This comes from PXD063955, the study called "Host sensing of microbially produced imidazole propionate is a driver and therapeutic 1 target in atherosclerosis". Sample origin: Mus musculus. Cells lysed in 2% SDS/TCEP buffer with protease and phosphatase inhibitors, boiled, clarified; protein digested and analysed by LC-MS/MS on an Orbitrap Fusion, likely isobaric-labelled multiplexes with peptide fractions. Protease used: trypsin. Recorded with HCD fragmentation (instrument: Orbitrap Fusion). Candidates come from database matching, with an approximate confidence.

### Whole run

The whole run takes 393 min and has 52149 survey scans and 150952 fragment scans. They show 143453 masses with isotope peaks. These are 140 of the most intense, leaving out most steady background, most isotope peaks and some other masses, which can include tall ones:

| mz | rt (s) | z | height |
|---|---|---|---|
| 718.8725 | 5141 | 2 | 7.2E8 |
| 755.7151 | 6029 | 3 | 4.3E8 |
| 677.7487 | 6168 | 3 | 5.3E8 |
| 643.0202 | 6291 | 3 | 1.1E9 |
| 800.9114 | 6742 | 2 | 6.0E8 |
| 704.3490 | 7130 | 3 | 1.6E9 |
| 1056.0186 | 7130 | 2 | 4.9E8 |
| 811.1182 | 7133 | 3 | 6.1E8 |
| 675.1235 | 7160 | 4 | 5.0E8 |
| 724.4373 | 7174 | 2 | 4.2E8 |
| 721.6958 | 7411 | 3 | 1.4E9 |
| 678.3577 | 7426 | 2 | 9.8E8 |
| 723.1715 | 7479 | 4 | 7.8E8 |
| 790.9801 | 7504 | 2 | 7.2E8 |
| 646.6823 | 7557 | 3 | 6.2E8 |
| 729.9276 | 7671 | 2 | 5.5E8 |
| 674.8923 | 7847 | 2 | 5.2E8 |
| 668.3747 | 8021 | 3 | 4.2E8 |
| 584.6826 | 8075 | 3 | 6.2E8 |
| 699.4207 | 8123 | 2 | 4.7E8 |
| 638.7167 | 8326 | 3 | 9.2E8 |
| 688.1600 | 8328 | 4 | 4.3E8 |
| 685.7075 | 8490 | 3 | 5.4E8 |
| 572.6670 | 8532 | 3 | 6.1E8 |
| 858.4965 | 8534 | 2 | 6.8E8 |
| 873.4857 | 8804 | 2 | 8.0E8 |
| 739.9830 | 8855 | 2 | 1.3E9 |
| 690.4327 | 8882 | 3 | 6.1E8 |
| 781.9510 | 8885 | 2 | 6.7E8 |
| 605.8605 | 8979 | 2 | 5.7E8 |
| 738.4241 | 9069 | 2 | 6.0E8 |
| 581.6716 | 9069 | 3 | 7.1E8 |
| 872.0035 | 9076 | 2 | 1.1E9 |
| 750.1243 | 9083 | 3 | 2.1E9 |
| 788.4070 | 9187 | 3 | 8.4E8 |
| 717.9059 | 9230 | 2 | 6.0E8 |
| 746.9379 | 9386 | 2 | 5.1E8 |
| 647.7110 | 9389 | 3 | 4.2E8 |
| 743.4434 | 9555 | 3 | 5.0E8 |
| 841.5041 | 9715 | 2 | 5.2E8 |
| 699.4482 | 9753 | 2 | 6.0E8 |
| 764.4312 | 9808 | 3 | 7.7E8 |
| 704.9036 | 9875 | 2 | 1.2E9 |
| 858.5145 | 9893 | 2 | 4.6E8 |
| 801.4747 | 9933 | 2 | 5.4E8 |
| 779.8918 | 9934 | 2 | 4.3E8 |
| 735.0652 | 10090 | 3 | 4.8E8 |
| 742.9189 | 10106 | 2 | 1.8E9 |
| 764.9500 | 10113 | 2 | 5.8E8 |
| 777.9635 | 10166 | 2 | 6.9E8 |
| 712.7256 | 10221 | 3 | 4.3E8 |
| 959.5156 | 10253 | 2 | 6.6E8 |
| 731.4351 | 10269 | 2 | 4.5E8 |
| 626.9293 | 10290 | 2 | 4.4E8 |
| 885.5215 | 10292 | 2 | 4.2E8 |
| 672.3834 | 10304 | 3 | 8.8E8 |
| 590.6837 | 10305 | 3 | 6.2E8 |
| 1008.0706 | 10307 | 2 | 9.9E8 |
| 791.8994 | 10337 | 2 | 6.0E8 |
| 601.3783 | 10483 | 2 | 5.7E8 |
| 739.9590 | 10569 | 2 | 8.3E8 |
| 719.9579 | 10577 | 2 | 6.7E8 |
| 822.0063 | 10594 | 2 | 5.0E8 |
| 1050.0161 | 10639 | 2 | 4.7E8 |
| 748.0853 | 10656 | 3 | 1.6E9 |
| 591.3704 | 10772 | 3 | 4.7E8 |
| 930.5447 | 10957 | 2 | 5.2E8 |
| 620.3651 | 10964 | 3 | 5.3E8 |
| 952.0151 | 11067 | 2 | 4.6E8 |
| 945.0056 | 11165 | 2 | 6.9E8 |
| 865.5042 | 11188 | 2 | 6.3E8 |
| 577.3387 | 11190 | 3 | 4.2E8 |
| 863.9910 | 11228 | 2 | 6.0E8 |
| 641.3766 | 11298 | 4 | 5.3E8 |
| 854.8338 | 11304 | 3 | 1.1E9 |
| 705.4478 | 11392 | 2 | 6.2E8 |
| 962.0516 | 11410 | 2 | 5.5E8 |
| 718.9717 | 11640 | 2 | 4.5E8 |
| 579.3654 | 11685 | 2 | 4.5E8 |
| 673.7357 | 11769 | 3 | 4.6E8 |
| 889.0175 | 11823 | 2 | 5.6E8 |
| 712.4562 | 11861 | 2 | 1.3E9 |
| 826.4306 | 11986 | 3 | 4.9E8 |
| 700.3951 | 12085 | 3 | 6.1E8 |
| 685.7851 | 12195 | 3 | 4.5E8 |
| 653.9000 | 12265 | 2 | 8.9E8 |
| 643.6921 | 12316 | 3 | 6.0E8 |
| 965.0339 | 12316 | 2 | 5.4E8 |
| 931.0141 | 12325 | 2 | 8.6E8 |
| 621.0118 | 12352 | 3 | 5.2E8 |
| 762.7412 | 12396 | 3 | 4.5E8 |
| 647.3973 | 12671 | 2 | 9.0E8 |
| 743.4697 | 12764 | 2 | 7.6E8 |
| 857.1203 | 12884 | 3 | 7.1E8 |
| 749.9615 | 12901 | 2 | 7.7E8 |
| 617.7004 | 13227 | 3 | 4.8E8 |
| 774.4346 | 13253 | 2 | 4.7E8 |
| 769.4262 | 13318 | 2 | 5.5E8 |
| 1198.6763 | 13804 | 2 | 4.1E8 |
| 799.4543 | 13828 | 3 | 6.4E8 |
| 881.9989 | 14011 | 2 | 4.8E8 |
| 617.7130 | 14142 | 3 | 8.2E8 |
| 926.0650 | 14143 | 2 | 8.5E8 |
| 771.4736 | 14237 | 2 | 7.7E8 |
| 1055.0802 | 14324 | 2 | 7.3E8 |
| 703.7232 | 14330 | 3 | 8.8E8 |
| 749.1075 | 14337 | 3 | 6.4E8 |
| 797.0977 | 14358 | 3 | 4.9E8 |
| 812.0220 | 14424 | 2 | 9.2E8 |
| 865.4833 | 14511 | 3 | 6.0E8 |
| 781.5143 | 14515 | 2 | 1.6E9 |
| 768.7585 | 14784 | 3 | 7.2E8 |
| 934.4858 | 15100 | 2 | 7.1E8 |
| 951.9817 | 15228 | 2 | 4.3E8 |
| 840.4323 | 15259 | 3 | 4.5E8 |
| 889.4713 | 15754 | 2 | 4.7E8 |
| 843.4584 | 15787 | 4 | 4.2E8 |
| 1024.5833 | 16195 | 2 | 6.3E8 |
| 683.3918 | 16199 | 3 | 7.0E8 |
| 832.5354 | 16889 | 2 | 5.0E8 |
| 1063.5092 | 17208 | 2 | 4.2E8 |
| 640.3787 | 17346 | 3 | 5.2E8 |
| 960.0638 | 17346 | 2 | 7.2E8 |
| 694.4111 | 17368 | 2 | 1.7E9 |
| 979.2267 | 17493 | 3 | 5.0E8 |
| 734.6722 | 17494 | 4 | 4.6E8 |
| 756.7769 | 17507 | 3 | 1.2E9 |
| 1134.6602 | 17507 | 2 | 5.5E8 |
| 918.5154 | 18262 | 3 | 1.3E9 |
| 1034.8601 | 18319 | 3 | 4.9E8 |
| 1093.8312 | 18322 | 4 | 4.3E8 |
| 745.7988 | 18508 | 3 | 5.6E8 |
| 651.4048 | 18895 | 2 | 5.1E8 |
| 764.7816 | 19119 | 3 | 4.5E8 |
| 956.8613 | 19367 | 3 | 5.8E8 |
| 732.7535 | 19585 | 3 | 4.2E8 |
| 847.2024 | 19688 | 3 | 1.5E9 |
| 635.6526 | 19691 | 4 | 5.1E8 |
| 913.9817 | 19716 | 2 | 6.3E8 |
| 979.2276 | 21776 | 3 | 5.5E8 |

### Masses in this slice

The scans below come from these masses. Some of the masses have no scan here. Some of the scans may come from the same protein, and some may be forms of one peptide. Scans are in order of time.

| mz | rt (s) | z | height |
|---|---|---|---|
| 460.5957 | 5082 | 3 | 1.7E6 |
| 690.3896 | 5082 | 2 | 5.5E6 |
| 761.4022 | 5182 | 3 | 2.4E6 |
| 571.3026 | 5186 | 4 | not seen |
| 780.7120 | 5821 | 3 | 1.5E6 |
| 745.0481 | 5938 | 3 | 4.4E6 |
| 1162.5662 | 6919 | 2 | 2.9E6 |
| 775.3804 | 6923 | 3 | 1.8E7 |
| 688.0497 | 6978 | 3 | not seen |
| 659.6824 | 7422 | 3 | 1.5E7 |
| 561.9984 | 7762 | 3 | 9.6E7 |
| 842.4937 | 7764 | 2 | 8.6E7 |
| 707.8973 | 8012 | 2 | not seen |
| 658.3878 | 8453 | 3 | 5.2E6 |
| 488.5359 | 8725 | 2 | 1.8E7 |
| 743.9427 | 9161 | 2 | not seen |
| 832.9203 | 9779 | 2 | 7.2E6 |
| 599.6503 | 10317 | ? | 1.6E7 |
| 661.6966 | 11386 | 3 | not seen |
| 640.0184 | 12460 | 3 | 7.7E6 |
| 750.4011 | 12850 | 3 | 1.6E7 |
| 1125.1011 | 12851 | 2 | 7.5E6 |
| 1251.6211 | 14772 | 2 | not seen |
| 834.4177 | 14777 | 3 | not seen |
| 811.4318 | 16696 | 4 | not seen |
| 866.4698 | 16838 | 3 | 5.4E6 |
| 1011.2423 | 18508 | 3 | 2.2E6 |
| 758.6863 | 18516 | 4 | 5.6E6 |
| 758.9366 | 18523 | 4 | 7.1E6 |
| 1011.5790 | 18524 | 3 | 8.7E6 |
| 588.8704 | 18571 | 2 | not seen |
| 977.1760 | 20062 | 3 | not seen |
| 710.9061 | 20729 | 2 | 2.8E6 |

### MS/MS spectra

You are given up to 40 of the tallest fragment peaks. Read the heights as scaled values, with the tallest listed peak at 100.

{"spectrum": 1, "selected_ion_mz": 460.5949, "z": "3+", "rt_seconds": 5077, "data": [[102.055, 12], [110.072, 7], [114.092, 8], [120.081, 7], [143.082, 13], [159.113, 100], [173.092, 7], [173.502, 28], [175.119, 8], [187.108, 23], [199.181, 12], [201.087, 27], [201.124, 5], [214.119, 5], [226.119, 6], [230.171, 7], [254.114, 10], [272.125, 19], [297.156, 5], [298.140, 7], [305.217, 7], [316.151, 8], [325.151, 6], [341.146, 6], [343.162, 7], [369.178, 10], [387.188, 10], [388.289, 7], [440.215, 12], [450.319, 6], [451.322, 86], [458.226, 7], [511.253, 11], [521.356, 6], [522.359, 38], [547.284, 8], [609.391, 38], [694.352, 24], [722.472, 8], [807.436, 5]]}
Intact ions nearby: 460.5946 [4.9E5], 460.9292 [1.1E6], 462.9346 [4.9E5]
Fragment matches:
451.322 → y1 +K[+304.2071]
522.359 → y2 +A
609.391 → y3 +S
722.472 → y4 +L
187.108 → b2 +SV
316.151 → b3 +E
387.188 → b4 +A
458.226 → b5 +A
298.140 → b3-H2O
369.178 → b4-H2O
440.215 → b5-H2O
511.253 → b6-H2O
159.113 → a2
143.082 → int(AA)
173.092 → int(EA-CO)
201.087 → int(EA)
201.124 → int(LS)
214.119 → int(AAA)
254.114 → int(EAA-H2O)
272.125 → int(EAA)
343.162 → int(EAAA)
102.055 → E immonium
305.217 → cleaved tag
Matches: {"SVEAAAELSAK[+304.2071]": "near certain"}
Protein: Ptms protein (Ptms, Q66JR8)

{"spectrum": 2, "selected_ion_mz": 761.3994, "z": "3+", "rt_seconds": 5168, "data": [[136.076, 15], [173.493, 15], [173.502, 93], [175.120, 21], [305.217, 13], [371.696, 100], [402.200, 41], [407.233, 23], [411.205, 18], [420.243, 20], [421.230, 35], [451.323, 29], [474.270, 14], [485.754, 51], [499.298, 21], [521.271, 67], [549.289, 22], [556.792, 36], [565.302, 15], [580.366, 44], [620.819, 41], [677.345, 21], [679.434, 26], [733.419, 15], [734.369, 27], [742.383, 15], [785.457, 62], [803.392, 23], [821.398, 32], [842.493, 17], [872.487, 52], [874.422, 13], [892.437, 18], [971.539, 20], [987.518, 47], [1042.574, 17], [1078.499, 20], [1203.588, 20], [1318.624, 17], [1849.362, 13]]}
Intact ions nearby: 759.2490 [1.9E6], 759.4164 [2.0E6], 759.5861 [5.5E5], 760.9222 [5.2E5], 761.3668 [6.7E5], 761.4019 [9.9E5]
Fragment matches:
451.323 → y1 +K[+304.2071]
580.366 → y2 +E
679.434 → y3 +V
842.493 → y4 +Y
971.539 → y5 +E
1042.574 → y6 +A
499.298 → b2 +[+304.2071]-GH
742.383 → b4 +QD
371.696 → b4++
421.230 → b5++ +V
485.754 → b6++ +E
521.271 → b7++ +A
556.792 → b8++ +A
620.819 → b9++ +Q
136.076 → Y immonium
305.217 → cleaved tag
Matches: {"[+304.2071]-GHQDVEAAQAEYVEK[+304.2071]": "near certain"}
Protein: Propionyl-CoA carboxylase beta chain, mitochondrial (Pccb, Q99MN9)
Probably co-isolated: [+304.2071]-DEQGSAADSEDSPTIEAVR (3+, m/z 761.03): y1 175.120, y4 474.270, b2 549.289, b3 677.345, b4 734.369, y7 785.457, b5 821.398, y8 872.487, b6 892.437, y9 987.518, b8 1078.499, y11 1203.588, y12 1318.624

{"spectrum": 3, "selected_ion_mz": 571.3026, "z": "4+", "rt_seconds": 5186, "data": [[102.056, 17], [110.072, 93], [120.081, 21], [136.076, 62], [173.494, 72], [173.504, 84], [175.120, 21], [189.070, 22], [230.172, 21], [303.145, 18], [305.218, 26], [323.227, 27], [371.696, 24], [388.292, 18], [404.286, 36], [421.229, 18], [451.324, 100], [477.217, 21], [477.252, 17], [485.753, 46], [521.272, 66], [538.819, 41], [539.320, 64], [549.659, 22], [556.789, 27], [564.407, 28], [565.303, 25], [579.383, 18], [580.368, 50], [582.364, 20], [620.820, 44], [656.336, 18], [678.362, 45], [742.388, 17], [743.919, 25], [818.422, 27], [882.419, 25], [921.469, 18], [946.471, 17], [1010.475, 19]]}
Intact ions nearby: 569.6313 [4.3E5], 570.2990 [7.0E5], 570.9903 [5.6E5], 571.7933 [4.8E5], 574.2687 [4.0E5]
Same neutral mass as scan 2, at another charge and at about the same time. Recurring here: that scan's b4++, b5++, b6++, b7++, b8++, b9++, y1 and y2.
Fragment matches:
451.324 → y1 +K[+304.2071]
580.368 → y2 +E
742.388 → b4
371.696 → b4++
421.229 → b5++ +V
485.753 → b6++ +E
521.272 → b7++ +A
556.789 → b8++ +A
620.820 → b9++ +Q
656.336 → b10++ +A
102.056 → E immonium
110.072 → H immonium
136.076 → Y immonium
305.218 → cleaved tag
Matches: {"[+304.2071]-GHQDVEAAQAEYVEK[+304.2071]": "near certain"}
Protein: Propionyl-CoA carboxylase beta chain, mitochondrial (Pccb, Q99MN9)

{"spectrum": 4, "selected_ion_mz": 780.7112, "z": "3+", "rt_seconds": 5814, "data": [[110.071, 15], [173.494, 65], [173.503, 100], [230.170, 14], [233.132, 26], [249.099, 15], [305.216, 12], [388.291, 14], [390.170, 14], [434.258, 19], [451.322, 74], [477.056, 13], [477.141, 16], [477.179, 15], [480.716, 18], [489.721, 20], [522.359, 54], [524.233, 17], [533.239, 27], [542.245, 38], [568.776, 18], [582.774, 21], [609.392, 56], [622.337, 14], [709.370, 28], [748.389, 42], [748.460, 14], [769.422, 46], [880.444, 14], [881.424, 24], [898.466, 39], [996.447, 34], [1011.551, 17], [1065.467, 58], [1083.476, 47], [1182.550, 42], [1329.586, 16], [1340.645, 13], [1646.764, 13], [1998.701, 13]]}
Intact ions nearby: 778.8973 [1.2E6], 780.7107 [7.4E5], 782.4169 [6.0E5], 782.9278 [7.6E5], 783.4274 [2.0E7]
Fragment matches:
451.322 → y1 +K[+304.2071]
522.359 → y2 +A
609.392 → y3 +S
769.422 → y4 +C[+57.0215]
898.466 → y5 +E
1011.551 → y6 +I
434.258 → b1 +[+304.2071]-E
622.337 → b3 +ST
709.370 → b4 +S
881.424 → b6 +GD
996.447 → b7 +D
1083.476 → b8 +S
1182.550 → b9 +V
1329.586 → b10 +M[+15.9949]
748.389 → b5-H2O
1065.467 → b8-H2O
390.170 → int(M[+15.9949]IE)
305.216 → cleaved tag
Matches: {"[+304.2071]-ESTSGDDSVM[+15.9949]IEC[+57.0215]SAK[+304.2071]": "near certain"}
Protein: Heat shock 70 kDa protein 14 (Hspa14, Q99M31)

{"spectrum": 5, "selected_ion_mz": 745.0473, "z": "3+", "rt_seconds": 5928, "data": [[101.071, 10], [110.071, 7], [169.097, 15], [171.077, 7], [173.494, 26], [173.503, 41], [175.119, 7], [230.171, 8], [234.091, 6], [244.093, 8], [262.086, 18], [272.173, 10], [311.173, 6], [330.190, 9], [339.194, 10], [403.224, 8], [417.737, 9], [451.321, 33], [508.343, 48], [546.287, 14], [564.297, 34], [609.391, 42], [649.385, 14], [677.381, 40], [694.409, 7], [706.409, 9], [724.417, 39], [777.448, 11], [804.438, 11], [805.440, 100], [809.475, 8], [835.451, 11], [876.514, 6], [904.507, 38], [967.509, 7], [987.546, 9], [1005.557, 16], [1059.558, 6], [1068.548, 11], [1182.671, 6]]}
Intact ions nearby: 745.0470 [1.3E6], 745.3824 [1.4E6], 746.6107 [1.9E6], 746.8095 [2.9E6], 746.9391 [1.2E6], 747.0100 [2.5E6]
Fragment matches:
451.321 → y1 +K[+304.2071]
508.343 → y2 +G
609.391 → y3 +T
724.417 → y4 +D
967.509 → y6 +DQ
1068.548 → y7 +T
564.297 → b3 +[+304.2071]-DGS
677.381 → b4 +L
805.440 → b5 +Q
904.507 → b6 +V
1005.557 → b7 +T
706.409 → y4-H2O
835.451 → y5-NH3
417.737 → y5-H2O++
546.287 → b3-H2O
987.546 → b7-H2O
649.385 → a4
777.448 → a5
876.514 → a6
234.091 → int(TC[+57.0215]-CO)
244.093 → int(DQ)
262.086 → int(TC[+57.0215])
101.071 → Q immonium
Matches: {"[+304.2071]-DGSLQVTC[+57.0215]TDQDTGK[+304.2071]": "near certain"}
Protein: Heat shock 70 kDa protein 14 (Hspa14, Q99M31)

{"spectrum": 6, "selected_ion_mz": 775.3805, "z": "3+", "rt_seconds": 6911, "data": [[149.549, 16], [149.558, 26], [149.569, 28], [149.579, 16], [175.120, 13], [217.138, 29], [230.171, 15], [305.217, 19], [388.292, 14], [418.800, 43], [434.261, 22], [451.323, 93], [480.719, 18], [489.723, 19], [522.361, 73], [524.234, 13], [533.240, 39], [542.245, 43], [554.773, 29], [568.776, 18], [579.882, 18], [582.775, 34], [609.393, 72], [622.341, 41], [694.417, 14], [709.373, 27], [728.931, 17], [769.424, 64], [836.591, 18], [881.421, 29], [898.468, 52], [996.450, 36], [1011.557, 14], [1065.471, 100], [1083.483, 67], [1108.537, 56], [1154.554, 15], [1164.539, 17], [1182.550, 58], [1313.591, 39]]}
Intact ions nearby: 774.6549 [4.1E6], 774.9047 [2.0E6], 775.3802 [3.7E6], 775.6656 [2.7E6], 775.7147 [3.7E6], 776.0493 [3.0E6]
Against scan 4, the neutral mass is about 15.99 Da lighter. Recurring here: that scan's b8, b9, y1, y2, y3, y4, y5 and y6. Shifted by that mass: scan 4's b10 to 1313.591.
Fragment matches:
451.323 → y1 +K[+304.2071]
522.361 → y2 +A
609.393 → y3 +S
769.424 → y4 +C[+57.0215]
898.468 → y5 +E
1011.557 → y6 +I
434.261 → b1 +[+304.2071]-E
622.341 → b3 +ST
709.373 → b4 +S
881.421 → b6 +GD
996.450 → b7 +D
1083.483 → b8 +S
1182.550 → b9 +V
1313.591 → b10 +M
1065.471 → b8-H2O
1164.539 → b9-H2O
1154.554 → a9
305.217 → cleaved tag
Matches: {"[+304.2071]-ESTSGDDSVMIEC[+57.0215]SAK[+304.2071]": "near certain"}
Protein: Heat shock 70 kDa protein 14 (Hspa14, Q99M31)

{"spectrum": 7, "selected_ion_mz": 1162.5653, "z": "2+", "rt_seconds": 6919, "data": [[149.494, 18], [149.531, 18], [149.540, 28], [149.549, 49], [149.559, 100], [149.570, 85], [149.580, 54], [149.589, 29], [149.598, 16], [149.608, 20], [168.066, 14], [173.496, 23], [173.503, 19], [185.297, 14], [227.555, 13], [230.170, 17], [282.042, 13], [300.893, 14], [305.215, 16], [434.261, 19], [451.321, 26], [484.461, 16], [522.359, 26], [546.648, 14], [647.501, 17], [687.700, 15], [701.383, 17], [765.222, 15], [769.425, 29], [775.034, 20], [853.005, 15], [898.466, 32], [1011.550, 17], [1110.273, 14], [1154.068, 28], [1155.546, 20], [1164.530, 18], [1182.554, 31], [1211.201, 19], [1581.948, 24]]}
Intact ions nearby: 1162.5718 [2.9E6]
Same neutral mass as scan 6, at another charge and at about the same time. Shared peaks include scan 6's b1, b9, y1, y2, y4, y5 and y6.
Fragment matches:
451.321 → y1 +K[+304.2071]
522.359 → y2 +A
769.425 → y4 +C[+57.0215]S
898.466 → y5 +E
1011.550 → y6 +I
434.261 → b1 +[+304.2071]-E
1182.554 → b9
1164.530 → b9-H2O
1154.068 → precursor-NH3++
305.215 → cleaved tag
Matches: {"[+304.2071]-ESTSGDDSVMIEC[+57.0215]SAK[+304.2071]": "very likely"}
Protein: Heat shock 70 kDa protein 14 (Hspa14, Q99M31)

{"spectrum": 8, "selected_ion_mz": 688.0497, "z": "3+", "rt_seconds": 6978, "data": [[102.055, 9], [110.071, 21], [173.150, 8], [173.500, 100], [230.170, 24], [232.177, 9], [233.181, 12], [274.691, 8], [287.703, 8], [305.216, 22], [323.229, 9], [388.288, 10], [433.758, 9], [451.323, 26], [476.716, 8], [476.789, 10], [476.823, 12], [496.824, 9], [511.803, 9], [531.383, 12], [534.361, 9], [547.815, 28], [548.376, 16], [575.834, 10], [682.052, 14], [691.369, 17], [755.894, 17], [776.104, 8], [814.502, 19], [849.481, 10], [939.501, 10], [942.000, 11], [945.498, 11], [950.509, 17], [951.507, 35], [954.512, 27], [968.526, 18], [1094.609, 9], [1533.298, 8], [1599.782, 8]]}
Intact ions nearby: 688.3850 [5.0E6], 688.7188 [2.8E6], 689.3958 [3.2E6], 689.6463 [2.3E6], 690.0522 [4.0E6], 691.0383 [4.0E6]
Fragment matches:
451.323 → y1 +K[+304.2071]
968.526 → y6
287.703 → b2++ +[+304.2071]-LR
433.758 → b4++ +YE
1094.609 → b6 +ID
547.815 → b6++
691.369 → b9++ +TGE
755.894 → b10++ +E
534.361 → y2-H2O
950.509 → y6-H2O
951.507 → y6-NH3
849.481 → b4-NH3
682.052 → precursor-H2O+++
102.055 → E immonium
305.216 → cleaved tag
Matches: {"[+304.2071]-LRYEIDTGEETK[+304.2071]": "near certain"}
Protein: Heat shock 70 kDa protein 14 (Hspa14, Q99M31)

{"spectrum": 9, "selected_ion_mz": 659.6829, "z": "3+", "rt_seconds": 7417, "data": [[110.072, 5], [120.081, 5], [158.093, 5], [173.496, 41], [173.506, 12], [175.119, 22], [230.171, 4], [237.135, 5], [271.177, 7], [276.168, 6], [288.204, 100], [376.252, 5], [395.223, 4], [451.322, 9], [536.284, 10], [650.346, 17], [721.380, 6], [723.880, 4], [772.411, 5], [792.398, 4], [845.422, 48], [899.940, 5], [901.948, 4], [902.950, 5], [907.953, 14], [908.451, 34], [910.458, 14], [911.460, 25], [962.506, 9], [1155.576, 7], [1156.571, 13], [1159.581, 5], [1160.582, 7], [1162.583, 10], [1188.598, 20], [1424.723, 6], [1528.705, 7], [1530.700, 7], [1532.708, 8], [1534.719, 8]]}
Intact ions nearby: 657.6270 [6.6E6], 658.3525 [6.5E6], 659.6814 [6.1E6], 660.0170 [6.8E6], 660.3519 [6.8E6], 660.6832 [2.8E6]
Fragment matches:
175.119 → y1 +R
288.204 → y2 +L
792.398 → y6
962.506 → y8 +GL
1188.598 → y10 +PE
721.380 → y12++ +PR
376.252 → b1 +[+304.2071]-A
536.284 → b2 +C[+57.0215]
395.223 → b4++ +PR
650.346 → b9++
723.880 → b10++ +F
845.422 → b12++ +QD
158.093 → y1-NH3
271.177 → y2-NH3
1424.723 → y12-NH3
772.411 → b4-NH3
120.081 → F immonium
Matches: {"[+304.2071]-AC[+57.0215]PRPEGLNFQDLR": "near certain"}
Protein: Replication protein A 32 kDa subunit (Rpa2, Q62193)

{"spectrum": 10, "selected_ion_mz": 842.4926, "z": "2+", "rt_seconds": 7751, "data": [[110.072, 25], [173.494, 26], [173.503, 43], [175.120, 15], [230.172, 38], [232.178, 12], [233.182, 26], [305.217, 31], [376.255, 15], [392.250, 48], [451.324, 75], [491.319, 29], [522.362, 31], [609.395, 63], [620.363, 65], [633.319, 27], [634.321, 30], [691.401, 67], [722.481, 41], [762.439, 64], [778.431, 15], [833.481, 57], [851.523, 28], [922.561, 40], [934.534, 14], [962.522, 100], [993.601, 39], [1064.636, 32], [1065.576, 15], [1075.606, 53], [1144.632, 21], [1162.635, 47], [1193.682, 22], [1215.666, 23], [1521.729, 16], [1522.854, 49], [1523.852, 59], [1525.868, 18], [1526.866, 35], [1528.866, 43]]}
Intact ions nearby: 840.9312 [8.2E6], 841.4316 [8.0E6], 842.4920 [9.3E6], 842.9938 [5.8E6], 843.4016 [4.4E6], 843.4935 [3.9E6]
Compared with scan 1, this peptide measures about 304.21 Da heavier. The peaks in common include that scan's y1, y2, y3 and y4. Shifted by that mass: that scan's b2 to 491.319, b3 to 620.363, b4 to 691.401, b5 to 762.439.
Fragment matches:
451.324 → y1 +K[+304.2071]
522.362 → y2 +A
609.395 → y3 +S
722.481 → y4 +L
851.523 → y5 +E
922.561 → y6 +A
993.601 → y7 +A
1064.636 → y8 +A
1193.682 → y9 +E
392.250 → b1 +[+304.2071]-S
491.319 → b2 +V
620.363 → b3 +E
691.401 → b4 +A
762.439 → b5 +A
833.481 → b6 +A
962.522 → b7 +E
1075.606 → b8 +L
1162.635 → b9 +S
1144.632 → b9-H2O
1215.666 → b10-H2O
305.217 → cleaved tag
Matches: {"[+304.2071]-SVEAAAELSAK[+304.2071]": "near certain"}
Protein: Ptms protein (Ptms, Q66JR8)

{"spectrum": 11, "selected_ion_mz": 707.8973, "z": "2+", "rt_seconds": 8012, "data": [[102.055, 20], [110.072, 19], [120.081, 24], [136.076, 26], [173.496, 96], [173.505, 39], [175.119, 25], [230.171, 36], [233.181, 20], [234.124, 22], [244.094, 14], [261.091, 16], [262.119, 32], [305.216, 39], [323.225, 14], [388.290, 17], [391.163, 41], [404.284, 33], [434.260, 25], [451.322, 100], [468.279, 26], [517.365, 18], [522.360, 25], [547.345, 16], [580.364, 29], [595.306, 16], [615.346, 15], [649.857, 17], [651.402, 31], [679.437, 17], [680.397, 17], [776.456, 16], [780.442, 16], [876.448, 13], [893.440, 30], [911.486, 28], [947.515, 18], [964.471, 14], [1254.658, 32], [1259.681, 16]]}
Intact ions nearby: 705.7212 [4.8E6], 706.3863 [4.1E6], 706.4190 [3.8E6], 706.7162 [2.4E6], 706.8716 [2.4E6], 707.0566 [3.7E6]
Fragment matches:
451.322 → y1 +K[+304.2071]
522.360 → y2 +A
651.402 → y3 +E
780.442 → y4 +E
911.486 → y5 +M
893.440 → b5
964.471 → b6 +A
102.055 → E immonium
305.216 → cleaved tag
Matches: {"[+304.2071]-QAMEEAK[+304.2071]": "near certain"}
Protein: Nebulin (Neb, A0A571BF58)

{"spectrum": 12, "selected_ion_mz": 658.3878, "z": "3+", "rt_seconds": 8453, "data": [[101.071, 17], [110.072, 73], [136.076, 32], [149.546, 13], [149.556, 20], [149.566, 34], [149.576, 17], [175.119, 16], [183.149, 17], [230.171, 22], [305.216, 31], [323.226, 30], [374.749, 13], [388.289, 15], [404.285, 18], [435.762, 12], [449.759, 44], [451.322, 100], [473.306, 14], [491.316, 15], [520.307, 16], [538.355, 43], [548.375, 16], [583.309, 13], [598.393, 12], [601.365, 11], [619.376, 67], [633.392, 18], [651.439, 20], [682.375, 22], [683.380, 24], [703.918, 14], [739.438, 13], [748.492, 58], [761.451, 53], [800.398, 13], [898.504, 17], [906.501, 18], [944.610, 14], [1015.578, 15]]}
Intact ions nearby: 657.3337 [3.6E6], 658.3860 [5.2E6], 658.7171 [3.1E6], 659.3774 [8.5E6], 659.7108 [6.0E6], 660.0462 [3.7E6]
Fragment matches:
451.322 → y1 +K[+304.2071]
651.439 → y3 +SI
748.492 → y4 +P
374.749 → y4++
944.610 → y6 +PV
520.307 → b2 +[+304.2071]-SQ
633.392 → b3 +L
761.451 → b4 +Q
898.504 → b5 +H
449.759 → b5++
101.071 → Q immonium
110.072 → H immonium
305.216 → cleaved tag
Matches: {"[+304.2071]-SQLQHMPVPSIK[+304.2071]": "near certain"}
Protein: Replication protein A 32 kDa subunit (Rpa2, Q62193)

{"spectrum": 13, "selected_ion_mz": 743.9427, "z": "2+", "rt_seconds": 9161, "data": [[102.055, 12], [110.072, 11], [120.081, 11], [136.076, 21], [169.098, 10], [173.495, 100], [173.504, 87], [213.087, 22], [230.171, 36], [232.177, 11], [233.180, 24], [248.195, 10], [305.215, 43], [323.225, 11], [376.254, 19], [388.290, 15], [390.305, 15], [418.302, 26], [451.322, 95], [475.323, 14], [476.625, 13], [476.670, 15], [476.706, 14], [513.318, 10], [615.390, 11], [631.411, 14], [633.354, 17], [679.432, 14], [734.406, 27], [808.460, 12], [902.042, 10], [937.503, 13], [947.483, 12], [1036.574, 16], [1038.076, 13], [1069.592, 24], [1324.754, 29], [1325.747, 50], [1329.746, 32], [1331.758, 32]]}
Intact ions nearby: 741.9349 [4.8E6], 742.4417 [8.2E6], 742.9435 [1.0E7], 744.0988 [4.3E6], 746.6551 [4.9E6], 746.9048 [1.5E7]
Fragment matches:
451.322 → y1 +K[+304.2071]
679.432 → y3 +EV
1069.592 → y7
418.302 → b1 +[+304.2071]-I
475.323 → b2 +G
808.460 → b5 +GFE
937.503 → b6 +E
1036.574 → b7 +V
390.305 → a1
102.055 → E immonium
120.081 → F immonium
305.215 → cleaved tag
Matches: {"[+304.2071]-IGGFEEVK[+304.2071]": "near certain"}
Protein: Sodium/myo-inositol cotransporter (Slc5a3, Q9JKZ2)

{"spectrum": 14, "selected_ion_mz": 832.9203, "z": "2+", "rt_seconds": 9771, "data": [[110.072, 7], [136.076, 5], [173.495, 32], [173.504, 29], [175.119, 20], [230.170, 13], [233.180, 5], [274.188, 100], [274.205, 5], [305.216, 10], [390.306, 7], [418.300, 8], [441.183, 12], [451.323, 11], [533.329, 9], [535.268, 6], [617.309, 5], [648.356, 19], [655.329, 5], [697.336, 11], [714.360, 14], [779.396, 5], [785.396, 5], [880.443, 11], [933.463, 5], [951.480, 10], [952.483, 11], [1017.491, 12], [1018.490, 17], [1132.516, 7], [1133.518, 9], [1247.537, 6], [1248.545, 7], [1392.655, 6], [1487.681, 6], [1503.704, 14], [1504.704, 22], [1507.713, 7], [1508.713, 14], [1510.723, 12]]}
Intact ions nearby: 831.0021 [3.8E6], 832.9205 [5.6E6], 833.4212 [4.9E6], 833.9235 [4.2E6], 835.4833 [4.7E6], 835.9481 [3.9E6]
Fragment matches:
175.119 → y1 +R
274.188 → y2 +V
617.309 → y5 +PMD
714.360 → y6 +P
785.396 → y7 +A
1017.491 → y9 +MT
1132.516 → y10 +D
1247.537 → y11 +D
418.300 → b1 +[+304.2071]-I
533.329 → b2 +D
648.356 → b3 +D
779.396 → b4 +M
880.443 → b5 +T
951.480 → b6 +A
697.336 → y6-NH3
933.463 → b6-H2O
390.306 → a1
441.183 → int(PPMD)
305.216 → cleaved tag
952.483 → b6 isotope
1133.518 → y10 isotope
1248.545 → y11 isotope
Matches: {"[+304.2071]-IDDMTAPPMDVR": "near certain"}
Protein: Replication protein A 32 kDa subunit (Rpa2, Q62193)

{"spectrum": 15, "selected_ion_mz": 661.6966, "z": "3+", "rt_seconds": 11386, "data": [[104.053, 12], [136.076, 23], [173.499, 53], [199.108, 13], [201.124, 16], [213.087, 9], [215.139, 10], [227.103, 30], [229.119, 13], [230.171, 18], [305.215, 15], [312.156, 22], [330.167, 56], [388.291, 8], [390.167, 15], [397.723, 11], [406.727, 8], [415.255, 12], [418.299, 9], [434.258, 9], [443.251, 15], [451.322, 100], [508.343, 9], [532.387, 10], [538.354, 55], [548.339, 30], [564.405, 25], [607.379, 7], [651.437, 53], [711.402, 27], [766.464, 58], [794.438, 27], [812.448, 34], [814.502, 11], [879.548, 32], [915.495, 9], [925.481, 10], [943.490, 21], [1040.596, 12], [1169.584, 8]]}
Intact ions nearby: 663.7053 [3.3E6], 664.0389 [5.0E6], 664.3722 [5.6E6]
Fragment matches:
451.322 → y1 +K[+304.2071]
538.354 → y2 +S
651.437 → y3 +L
814.502 → y4 +Y
1040.596 → y6 +PE
548.339 → b3 +[+304.2071]-SGV
711.402 → b4 +Y
812.448 → b5 +T
943.490 → b6 +M
1169.584 → b8 +PE
794.438 → b5-H2O
925.481 → b6-H2O
915.495 → a6
199.108 → int(PE-CO)
201.124 → int(LS)
227.103 → int(PE)
390.167 → int(PEY)
104.053 → M immonium
136.076 → Y immonium
305.215 → cleaved tag
Matches: {"[+304.2071]-SGVYTMPEYLSK[+304.2071]": "near certain"}
Protein: Sodium/myo-inositol cotransporter (Slc5a3, Q9JKZ2)

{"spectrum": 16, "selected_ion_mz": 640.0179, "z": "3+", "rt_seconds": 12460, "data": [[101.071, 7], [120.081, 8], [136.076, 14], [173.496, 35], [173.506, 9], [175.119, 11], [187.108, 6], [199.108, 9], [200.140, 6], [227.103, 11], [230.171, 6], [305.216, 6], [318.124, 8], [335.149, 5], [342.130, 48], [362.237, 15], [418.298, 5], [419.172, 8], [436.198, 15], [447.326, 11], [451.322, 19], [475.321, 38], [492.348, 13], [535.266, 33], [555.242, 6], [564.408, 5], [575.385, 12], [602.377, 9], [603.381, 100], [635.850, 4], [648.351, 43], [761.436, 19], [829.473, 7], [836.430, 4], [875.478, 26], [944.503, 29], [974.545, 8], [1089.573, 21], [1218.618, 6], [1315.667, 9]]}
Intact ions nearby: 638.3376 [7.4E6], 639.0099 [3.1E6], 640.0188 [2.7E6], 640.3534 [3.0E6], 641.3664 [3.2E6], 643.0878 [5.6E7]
Fragment matches:
175.119 → y1 +R
335.149 → y2 +C[+57.0215]
436.198 → y3 +T
535.266 → y4 +V
648.351 → y5 +L
761.436 → y6 +L
875.478 → y7 +N
974.545 → y8 +V
1089.573 → y9 +D
1218.618 → y10 +E
1315.667 → y11 +P
362.237 → b1 +[+304.2071]-G
475.321 → b2 +L
603.381 → b3 +Q
829.473 → b5 +PE
944.503 → b6 +D
318.124 → y2-NH3
419.172 → y3-NH3
447.326 → a2
575.385 → a3
199.108 → int(PE-CO)
227.103 → int(PE)
342.130 → int(PED)
555.242 → int(PEDVN)
101.071 → Q immonium
305.216 → cleaved tag
Matches: {"[+304.2071]-GLQPEDVNLLVTC[+57.0215]R": "near certain"}
Protein: Sodium/myo-inositol cotransporter (Slc5a3, Q9JKZ2)

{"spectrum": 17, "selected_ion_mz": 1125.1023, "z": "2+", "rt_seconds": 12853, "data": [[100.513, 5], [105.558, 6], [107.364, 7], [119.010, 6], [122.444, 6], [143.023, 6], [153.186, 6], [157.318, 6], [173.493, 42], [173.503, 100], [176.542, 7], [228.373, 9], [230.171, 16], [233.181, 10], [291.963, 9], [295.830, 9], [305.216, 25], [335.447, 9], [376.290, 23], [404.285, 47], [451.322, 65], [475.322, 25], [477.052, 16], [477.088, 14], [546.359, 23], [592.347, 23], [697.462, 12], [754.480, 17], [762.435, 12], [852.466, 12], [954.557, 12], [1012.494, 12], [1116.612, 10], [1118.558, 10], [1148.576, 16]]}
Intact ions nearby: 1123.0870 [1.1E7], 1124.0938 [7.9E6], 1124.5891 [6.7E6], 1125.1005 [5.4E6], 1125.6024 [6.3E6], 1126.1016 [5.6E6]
Fragment matches:
451.322 → y1 +K[+304.2071]
697.462 → y3 +FV
754.480 → y4 +G
954.557 → y6 +AE
404.285 → b1 +[+304.2071]-V
475.322 → b2 +A
546.359 → b3 +A
762.435 → b5 +SE
1148.576 → b8 +EQE
376.290 → a1
305.216 → cleaved tag
Matches: {"[+304.2071]-VAASEEQEFAEGFVK[+304.2071]": "near certain"}
Protein: Transcription factor JunD (Jund, P15066)

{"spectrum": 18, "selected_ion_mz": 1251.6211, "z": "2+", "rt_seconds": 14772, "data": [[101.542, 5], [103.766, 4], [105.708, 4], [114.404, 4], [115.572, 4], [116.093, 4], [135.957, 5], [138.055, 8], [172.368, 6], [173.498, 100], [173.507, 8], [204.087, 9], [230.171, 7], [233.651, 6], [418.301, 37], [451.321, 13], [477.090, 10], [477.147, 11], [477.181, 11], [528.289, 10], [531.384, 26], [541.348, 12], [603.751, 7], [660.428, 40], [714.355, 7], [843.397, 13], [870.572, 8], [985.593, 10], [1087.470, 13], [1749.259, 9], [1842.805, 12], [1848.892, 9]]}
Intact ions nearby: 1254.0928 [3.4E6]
Fragment matches:
528.289 → y6
714.355 → y8 +GE
843.397 → y9 +E
1087.470 → y11 +ED
418.301 → b1 +[+304.2071]-L
531.384 → b2 +L
660.428 → b3 +E
870.572 → b5 +PL
985.593 → b6 +D
Matches: {"[+304.2071]-LLEPLDLSGGDEDEGEAAGGPR at M+1": "very likely"}
Protein: Superkiller complex protein 2 (Skic2, Q6NZR5)

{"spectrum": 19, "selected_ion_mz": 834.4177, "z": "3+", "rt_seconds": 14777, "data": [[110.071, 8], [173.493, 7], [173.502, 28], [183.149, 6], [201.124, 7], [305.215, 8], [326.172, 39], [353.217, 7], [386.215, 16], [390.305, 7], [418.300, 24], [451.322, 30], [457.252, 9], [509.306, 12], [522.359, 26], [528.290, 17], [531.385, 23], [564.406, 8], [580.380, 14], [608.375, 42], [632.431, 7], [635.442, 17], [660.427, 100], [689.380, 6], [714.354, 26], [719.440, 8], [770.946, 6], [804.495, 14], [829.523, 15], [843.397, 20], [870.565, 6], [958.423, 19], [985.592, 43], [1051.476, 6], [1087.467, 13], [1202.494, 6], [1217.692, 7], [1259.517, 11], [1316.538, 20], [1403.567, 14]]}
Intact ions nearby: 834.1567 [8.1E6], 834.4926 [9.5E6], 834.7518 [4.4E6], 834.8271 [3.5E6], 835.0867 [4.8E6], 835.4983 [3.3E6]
Fragment matches:
386.215 → y4
457.252 → y5 +A
528.290 → y6 +A
714.354 → y8 +GE
843.397 → y9 +E
958.423 → y10 +D
1087.467 → y11 +E
1202.494 → y12 +D
1259.517 → y13 +G
1316.538 → y14 +G
1403.567 → y15 +S
418.300 → b1 +[+304.2071]-L
531.385 → b2 +L
660.427 → b3 +E
870.565 → b5 +PL
985.592 → b6 +D
390.305 → a1
632.431 → a3
201.124 → int(LS)
326.172 → int(PLD)
305.215 → cleaved tag
Matches: {"[+304.2071]-LLEPLDLSGGDEDEGEAAGGPR": "near certain"}
Protein: Superkiller complex protein 2 (Skic2, Q6NZR5)
Probably co-isolated: [+304.2071]-FGVPVIADGGIQNVGHIAK[+304.2071] (3+, m/z 834.16): y1 451.322, b2 509.306, y2 522.359, b3 608.375, y3 635.442, b5 804.495, y5 829.523, b10 1217.692

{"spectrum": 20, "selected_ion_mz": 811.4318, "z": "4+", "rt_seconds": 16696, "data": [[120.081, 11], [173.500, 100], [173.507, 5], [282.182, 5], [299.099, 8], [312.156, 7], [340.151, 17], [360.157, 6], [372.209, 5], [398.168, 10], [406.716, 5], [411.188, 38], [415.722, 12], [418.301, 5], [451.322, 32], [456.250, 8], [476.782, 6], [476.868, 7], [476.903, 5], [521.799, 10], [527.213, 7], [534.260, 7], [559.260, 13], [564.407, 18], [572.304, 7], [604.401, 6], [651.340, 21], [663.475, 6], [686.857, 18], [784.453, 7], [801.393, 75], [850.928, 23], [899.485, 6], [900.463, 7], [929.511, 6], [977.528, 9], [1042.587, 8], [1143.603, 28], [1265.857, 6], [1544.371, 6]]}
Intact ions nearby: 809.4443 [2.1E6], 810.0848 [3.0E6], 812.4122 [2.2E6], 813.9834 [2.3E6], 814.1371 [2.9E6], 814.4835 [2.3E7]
Fragment matches:
451.322 → y1 +K[+304.2071]
784.453 → y4 +FGE
899.485 → y5 +D
1143.603 → y7 +PF
572.304 → y7++
372.209 → b4++
415.722 → b5++ +S
929.511 → b6 +V
1042.587 → b7 +L
521.799 → b7++
651.340 → b10++ +GSD
686.857 → b11++ +A
801.393 → b13++ +ND
850.928 → b14++ +V
900.463 → b15++ +V
406.716 → b5-H2O++
456.250 → b6-H2O++
360.157 → int(PFD)
120.081 → F immonium
Matches: {"[+304.2071]-ETAHSVLGSDANDVVVTVPFDFGEK[+304.2071] at M+1": "near certain"}
Protein: Heat shock 70 kDa protein 14 (Hspa14, Q99M31)

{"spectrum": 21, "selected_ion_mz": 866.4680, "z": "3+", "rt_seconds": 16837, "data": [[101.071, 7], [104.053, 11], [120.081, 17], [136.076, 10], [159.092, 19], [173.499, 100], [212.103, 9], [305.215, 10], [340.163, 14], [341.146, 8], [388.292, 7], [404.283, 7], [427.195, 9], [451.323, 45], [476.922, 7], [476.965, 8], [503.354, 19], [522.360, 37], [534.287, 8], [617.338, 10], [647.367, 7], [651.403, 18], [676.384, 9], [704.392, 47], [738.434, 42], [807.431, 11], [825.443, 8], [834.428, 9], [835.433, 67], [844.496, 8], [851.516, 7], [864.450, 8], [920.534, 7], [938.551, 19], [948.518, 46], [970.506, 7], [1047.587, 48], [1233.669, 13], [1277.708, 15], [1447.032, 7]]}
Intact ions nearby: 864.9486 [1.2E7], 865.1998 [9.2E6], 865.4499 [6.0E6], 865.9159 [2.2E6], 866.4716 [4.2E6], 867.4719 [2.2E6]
Fragment matches:
451.323 → y1 +K[+304.2071]
522.360 → y2 +A
651.403 → y3 +E
738.434 → y4 +S
851.516 → y5 +L
938.551 → y6 +S
1277.708 → y9 +PNQ
825.443 → y12++ +VWS
534.287 → b2 +[+304.2071]-DN
647.367 → b3 +L
704.392 → b4 +G
835.433 → b5 +M
948.518 → b6 +L
1047.587 → b7 +V
1233.669 → b8 +W
920.534 → y6-H2O
212.103 → int(PN)
340.163 → int(PNQ)
427.195 → int(SPNQ)
101.071 → Q immonium
104.053 → M immonium
159.092 → W immonium
305.215 → cleaved tag
Matches: {"[+304.2071]-DNLGMLVWSPNQSLSEAK[+304.2071]": "near certain"}
Protein: REST corepressor 1 (Rcor1, Q8CFE3)

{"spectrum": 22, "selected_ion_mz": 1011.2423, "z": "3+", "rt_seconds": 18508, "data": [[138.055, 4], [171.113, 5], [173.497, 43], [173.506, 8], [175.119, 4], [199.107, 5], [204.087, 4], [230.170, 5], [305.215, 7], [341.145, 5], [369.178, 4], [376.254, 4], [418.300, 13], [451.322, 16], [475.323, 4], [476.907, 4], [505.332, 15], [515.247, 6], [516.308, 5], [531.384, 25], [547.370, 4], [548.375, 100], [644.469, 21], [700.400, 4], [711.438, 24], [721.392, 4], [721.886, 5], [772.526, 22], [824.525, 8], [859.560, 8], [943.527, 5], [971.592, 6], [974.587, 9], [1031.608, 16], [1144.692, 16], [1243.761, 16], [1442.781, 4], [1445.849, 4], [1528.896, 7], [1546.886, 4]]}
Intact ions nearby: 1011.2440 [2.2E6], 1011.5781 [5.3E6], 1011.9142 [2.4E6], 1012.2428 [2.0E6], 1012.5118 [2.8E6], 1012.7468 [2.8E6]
Fragment matches:
451.322 → y1 +K[+304.2071]
548.375 → y2 +P
711.438 → y3 +Y
824.525 → y4 +L
971.592 → y5 +F
418.300 → b1 +[+304.2071]-L
531.384 → b2 +I
644.469 → b3 +I
772.526 → b4 +Q
859.560 → b5 +S
974.587 → b6 +N[+0.9840]
1031.608 → b7 +G
1144.692 → b8 +L
1243.761 → b9 +V
1445.849 → b11 +TT
1528.896 → b12-H2O
171.113 → int(GL)
199.107 → int(TP)
515.247 → int(PTSTQ)
305.215 → cleaved tag
Matches: {"[+304.2071]-LIIQSN[+0.9840]GLVTTTPTSTQFLYPK[+304.2071]": "near certain"}
Protein: Transcription factor JunD (Jund, P15066)

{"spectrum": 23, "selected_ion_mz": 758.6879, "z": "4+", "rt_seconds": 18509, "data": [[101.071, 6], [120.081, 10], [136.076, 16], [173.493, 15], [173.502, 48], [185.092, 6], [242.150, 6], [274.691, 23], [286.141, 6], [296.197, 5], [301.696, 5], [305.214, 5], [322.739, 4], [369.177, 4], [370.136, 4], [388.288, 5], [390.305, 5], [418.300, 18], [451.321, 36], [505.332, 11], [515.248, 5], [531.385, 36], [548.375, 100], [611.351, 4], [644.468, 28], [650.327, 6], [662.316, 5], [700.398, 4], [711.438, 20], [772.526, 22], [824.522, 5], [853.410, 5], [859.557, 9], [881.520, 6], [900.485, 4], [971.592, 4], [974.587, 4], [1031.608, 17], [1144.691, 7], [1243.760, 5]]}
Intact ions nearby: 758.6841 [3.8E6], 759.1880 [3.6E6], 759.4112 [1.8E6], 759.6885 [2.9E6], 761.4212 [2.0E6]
Same neutral mass as scan 22, at another charge and at about the same time. The peaks in common include that scan's b7, b8, b9, y1, y2, y3, y4 and y5.
Fragment matches:
451.321 → y1 +K[+304.2071]
548.375 → y2 +P
274.691 → y2++
711.438 → y3 +Y
824.522 → y4 +L
971.592 → y5 +F
418.300 → b1 +[+304.2071]-L
531.385 → b2 +I
644.468 → b3 +I
772.526 → b4 +Q
859.557 → b5 +S
974.587 → b6 +N[+0.9840]
1031.608 → b7 +G
1144.691 → b8 +L
1243.760 → b9 +V
390.305 → a1
242.150 → int(IQ)
286.141 → int(N[+0.9840]GL)
515.248 → int(PTSTQ)
662.316 → int(PTSTQF)
101.071 → Q immonium
120.081 → F immonium
136.076 → Y immonium
305.214 → cleaved tag
Matches: {"[+304.2071]-LIIQSN[+0.9840]GLVTTTPTSTQFLYPK[+304.2071]": "near certain"}
Protein: Transcription factor JunD (Jund, P15066)

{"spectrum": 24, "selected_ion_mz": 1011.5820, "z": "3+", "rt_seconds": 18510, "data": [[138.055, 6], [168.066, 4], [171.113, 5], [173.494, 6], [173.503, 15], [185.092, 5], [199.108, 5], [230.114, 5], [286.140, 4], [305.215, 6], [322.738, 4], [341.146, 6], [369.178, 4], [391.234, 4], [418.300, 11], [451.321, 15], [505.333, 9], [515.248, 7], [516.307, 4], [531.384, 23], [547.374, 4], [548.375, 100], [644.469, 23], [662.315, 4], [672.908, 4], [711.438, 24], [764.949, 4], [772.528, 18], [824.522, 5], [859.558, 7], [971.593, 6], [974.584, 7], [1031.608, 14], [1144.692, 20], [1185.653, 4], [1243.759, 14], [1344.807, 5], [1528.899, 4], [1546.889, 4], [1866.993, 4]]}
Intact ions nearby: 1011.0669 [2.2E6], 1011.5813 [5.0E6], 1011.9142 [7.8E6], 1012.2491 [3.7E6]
Fragment matches:
451.321 → y1 +K[+304.2071]
548.375 → y2 +P
711.438 → y3 +Y
824.522 → y4 +L
971.593 → y5 +F
418.300 → b1 +[+304.2071]-L
531.384 → b2 +I
644.469 → b3 +I
772.528 → b4 +Q
859.558 → b5 +S
974.584 → b6 +N[+0.9840]
1031.608 → b7 +G
1144.692 → b8 +L
1243.759 → b9 +V
1344.807 → b10 +T
1528.899 → b12-H2O
171.113 → int(GL)
199.108 → int(TP)
230.114 → int(TQ)
286.140 → int(N[+0.9840]GL)
515.248 → int(PTSTQ)
662.315 → int(PTSTQF)
305.215 → cleaved tag
Matches: {"[+304.2071]-LIIQSN[+0.9840]GLVTTTPTSTQFLYPK[+304.2071] at M+1": "very likely"}
Protein: Transcription factor JunD (Jund, P15066)

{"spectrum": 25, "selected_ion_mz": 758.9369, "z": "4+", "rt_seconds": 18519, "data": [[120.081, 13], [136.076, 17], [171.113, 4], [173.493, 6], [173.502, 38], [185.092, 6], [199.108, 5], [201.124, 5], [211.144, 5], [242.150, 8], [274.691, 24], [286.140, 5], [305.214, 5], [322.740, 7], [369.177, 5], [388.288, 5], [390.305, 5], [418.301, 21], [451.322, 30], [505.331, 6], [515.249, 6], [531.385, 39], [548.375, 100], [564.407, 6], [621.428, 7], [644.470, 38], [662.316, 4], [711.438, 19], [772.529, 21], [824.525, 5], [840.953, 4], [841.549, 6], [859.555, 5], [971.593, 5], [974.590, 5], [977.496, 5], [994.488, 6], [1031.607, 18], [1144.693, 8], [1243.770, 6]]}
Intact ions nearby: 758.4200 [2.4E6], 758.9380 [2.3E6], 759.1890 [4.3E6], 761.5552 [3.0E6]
Fragment matches:
451.322 → y1 +K[+304.2071]
548.375 → y2 +P
274.691 → y2++
711.438 → y3 +Y
824.525 → y4 +L
971.593 → y5 +F
418.301 → b1 +[+304.2071]-L
531.385 → b2 +I
644.470 → b3 +I
772.529 → b4 +Q
859.555 → b5 +S
974.590 → b6 +N[+0.9840]
1031.607 → b7 +G
1144.693 → b8 +L
1243.770 → b9 +V
841.549 → b5-H2O
390.305 → a1
171.113 → int(GL)
199.108 → int(TP)
201.124 → int(VT)
242.150 → int(IQ)
286.140 → int(N[+0.9840]GL)
515.249 → int(PTSTQ)
662.316 → int(PTSTQF)
120.081 → F immonium
136.076 → Y immonium
305.214 → cleaved tag
Matches: {"[+304.2071]-LIIQSN[+0.9840]GLVTTTPTSTQFLYPK[+304.2071] at M+1": "very likely"}
Protein: Transcription factor JunD (Jund, P15066)

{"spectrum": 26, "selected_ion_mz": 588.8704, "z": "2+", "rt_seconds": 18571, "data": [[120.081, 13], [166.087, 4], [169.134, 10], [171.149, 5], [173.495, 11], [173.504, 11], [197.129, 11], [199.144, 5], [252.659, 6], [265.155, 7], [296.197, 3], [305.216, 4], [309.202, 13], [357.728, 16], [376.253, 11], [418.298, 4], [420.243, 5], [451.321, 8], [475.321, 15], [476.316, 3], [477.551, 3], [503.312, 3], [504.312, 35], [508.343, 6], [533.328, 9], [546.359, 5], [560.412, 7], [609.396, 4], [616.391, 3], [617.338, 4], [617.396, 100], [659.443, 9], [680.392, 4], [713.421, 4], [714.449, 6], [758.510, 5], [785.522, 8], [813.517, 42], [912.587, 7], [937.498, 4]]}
Fragment matches:
166.087 → y1 +F
265.155 → y2 +V
376.253 → b1 +[+304.2071]-A
504.312 → b2 +Q
617.396 → b3 +L
714.449 → b4 +P
813.517 → b5 +V
912.587 → b6 +V
476.316 → a2
785.522 → a5
169.134 → int(PV-CO)
171.149 → int(VV-CO)
197.129 → int(PV)
199.144 → int(VV)
296.197 → int(PVV)
120.081 → F immonium
305.216 → cleaved tag
Matches: {"[+304.2071]-AQLPVVVF": "near certain"}
Protein: Superkiller complex protein 2 (Skic2, Q6NZR5)

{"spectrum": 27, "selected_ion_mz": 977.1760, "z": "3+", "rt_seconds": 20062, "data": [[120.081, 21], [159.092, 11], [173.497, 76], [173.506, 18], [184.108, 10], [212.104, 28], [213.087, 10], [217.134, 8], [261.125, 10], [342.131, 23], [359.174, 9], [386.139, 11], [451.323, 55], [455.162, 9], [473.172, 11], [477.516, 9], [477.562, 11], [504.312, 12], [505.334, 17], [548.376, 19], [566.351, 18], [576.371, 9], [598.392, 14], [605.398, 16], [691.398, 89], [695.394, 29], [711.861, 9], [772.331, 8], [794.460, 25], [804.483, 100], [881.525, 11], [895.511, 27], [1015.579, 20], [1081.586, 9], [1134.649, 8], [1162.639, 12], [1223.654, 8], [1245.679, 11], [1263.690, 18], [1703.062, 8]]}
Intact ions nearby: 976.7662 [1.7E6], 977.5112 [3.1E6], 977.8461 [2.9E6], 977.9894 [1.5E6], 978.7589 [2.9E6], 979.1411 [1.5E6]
Fragment matches:
451.323 → y1 +K[+304.2071]
566.351 → y2 +D
695.394 → y3 +E
794.460 → y4 +V
895.511 → y5 +T
1081.586 → y6 +W
711.861 → y9++ +PDE
505.334 → b2 +[+304.2071]-SL
576.371 → b3 +A
691.398 → b4 +D
804.483 → b5 +L
1015.579 → b7 +PN
1162.639 → b8 +F
1263.690 → b9 +T
1245.679 → b9-H2O
548.376 → a3
1134.649 → a8
184.108 → int(PN-CO)
212.104 → int(PN)
213.087 → int(PD)
342.131 → int(PDE)
359.174 → int(PNF)
772.331 → int(PFPDEW)
120.081 → F immonium
159.092 → W immonium
Matches: {"[+304.2071]-SLADLPNFTPFPDEWTVEDK[+304.2071]": "near certain"}
Protein: REST corepressor 1 (Rcor1, Q8CFE3) (or a close relative)

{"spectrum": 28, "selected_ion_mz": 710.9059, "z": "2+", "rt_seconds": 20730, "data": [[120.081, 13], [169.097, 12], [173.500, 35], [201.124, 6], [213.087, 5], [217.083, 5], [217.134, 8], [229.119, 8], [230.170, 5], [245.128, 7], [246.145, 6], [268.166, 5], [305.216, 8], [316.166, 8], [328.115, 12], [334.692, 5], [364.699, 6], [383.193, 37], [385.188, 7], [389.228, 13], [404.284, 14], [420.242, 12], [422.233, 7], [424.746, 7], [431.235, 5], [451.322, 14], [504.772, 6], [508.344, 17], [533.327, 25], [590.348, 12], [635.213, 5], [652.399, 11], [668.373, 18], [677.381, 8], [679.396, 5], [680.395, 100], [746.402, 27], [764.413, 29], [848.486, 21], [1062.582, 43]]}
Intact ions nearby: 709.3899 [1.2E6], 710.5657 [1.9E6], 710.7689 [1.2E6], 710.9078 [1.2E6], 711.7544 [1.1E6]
Fragment matches:
246.145 → y2 +LN
420.242 → b1 +[+304.2071]-D
533.327 → b2 +L
680.395 → b3 +F
848.486 → b5 +PA
1062.582 → b7 +VD
229.119 → y2-NH3
652.399 → a3
169.097 → int(PA)
217.134 → int(FP-CO)
245.128 → int(FP)
268.166 → int(PAV)
316.166 → int(FPA)
383.193 → int(PAVD)
120.081 → F immonium
305.216 → cleaved tag
Matches: {"[+304.2071]-DLFPAVDLLN": "near certain"}
Protein: Heat shock 70 kDa protein 14 (Hspa14, Q99M31)

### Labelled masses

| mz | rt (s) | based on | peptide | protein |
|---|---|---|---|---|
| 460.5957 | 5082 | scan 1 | SVEAAAELSAK[+304.2071] | Ptms |
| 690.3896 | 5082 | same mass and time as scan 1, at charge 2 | SVEAAAELSAK[+304.2071] | Ptms |
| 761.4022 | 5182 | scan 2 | [+304.2071]-GHQDVEAAQAEYVEK[+304.2071] | Pccb |
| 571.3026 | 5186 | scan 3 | [+304.2071]-GHQDVEAAQAEYVEK[+304.2071] | Pccb |
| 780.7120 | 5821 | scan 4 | [+304.2071]-ESTSGDDSVM[+15.9949]IEC[+57.0215]SAK[+304.2071] | Hspa14 |
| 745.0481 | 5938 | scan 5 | [+304.2071]-DGSLQVTC[+57.0215]TDQDTGK[+304.2071] | Hspa14 |
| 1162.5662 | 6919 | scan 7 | [+304.2071]-ESTSGDDSVMIEC[+57.0215]SAK[+304.2071] | Hspa14 |
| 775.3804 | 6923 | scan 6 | [+304.2071]-ESTSGDDSVMIEC[+57.0215]SAK[+304.2071] | Hspa14 |
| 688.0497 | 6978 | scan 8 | [+304.2071]-LRYEIDTGEETK[+304.2071] | Hspa14 |
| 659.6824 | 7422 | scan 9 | [+304.2071]-AC[+57.0215]PRPEGLNFQDLR | Rpa2 |
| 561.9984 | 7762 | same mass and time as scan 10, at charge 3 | [+304.2071]-SVEAAAELSAK[+304.2071] | Ptms |
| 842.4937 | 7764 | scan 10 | [+304.2071]-SVEAAAELSAK[+304.2071] | Ptms |
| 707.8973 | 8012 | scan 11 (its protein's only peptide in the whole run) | [+304.2071]-QAMEEAK[+304.2071] | Neb (rests on one peptide) |
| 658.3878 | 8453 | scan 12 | [+304.2071]-SQLQHMPVPSIK[+304.2071] | Rpa2 |
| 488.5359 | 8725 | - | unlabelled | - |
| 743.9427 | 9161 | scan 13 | [+304.2071]-IGGFEEVK[+304.2071] | Slc5a3 |
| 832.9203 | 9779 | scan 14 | [+304.2071]-IDDMTAPPMDVR | Rpa2 |
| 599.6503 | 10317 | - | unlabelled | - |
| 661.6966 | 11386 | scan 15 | [+304.2071]-SGVYTMPEYLSK[+304.2071] | Slc5a3 |
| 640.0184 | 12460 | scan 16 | [+304.2071]-GLQPEDVNLLVTC[+57.0215]R | Slc5a3 |
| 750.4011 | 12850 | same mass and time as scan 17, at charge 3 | [+304.2071]-VAASEEQEFAEGFVK[+304.2071] | Jund |
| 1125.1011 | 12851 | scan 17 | [+304.2071]-VAASEEQEFAEGFVK[+304.2071] | Jund |
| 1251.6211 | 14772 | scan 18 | [+304.2071]-LLEPLDLSGGDEDEGEAAGGPR at M+1 | Skic2 |
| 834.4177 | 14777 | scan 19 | [+304.2071]-LLEPLDLSGGDEDEGEAAGGPR | Skic2 |
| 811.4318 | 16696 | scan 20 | [+304.2071]-ETAHSVLGSDANDVVVTVPFDFGEK[+304.2071] at M+1 | Hspa14 |
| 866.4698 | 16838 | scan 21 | [+304.2071]-DNLGMLVWSPNQSLSEAK[+304.2071] | Rcor1 |
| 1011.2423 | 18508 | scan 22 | [+304.2071]-LIIQSN[+0.9840]GLVTTTPTSTQFLYPK[+304.2071] | Jund |
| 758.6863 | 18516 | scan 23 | [+304.2071]-LIIQSN[+0.9840]GLVTTTPTSTQFLYPK[+304.2071] | Jund |
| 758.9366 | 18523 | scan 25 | [+304.2071]-LIIQSN[+0.9840]GLVTTTPTSTQFLYPK[+304.2071] at M+1 | Jund |
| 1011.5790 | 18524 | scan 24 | [+304.2071]-LIIQSN[+0.9840]GLVTTTPTSTQFLYPK[+304.2071] at M+1 | Jund |
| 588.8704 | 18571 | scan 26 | [+304.2071]-AQLPVVVF | Skic2 |
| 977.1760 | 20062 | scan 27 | [+304.2071]-SLADLPNFTPFPDEWTVEDK[+304.2071] | Rcor1 (or a close relative) |
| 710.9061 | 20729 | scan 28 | [+304.2071]-DLFPAVDLLN | Hspa14 |

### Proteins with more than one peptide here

- Scans 4, 5, 6, 7, 8, 20 and 28: 5 peptides of Heat shock 70 kDa protein 14 (Hspa14, Q99M31). These scans cover residues 98-109, 126-150, 350-359, 382-397 and 485-499 of its 509 residues.
- Scans 9, 12 and 14: 3 peptides of Replication protein A 32 kDa subunit (Rpa2, Q62193). These scans cover residues 94-105 and 218-243 of its 270 residues.
- Scans 13, 15 and 16: 3 peptides of Sodium/myo-inositol cotransporter (Slc5a3, Q9JKZ2). These scans cover residues 104-115, 207-214 and 597-610 of its 718 residues.
- Scans 17, 22, 23, 24 and 25: 2 peptides of Transcription factor JunD (Jund, P15066). These scans cover residues 106-142 of its 341 residues.
- Scans 18, 19 and 26: 2 peptides of Superkiller complex protein 2 (Skic2, Q6NZR5). These scans cover residues 214-235 and 562-569 of its 1244 residues.
- Scans 21 and 27: 2 peptides of REST corepressor 1 (Rcor1, Q8CFE3). These scans cover residues 125-142 and 175-194 of its 480 residues. 1 of the peptides could also come from a close relative.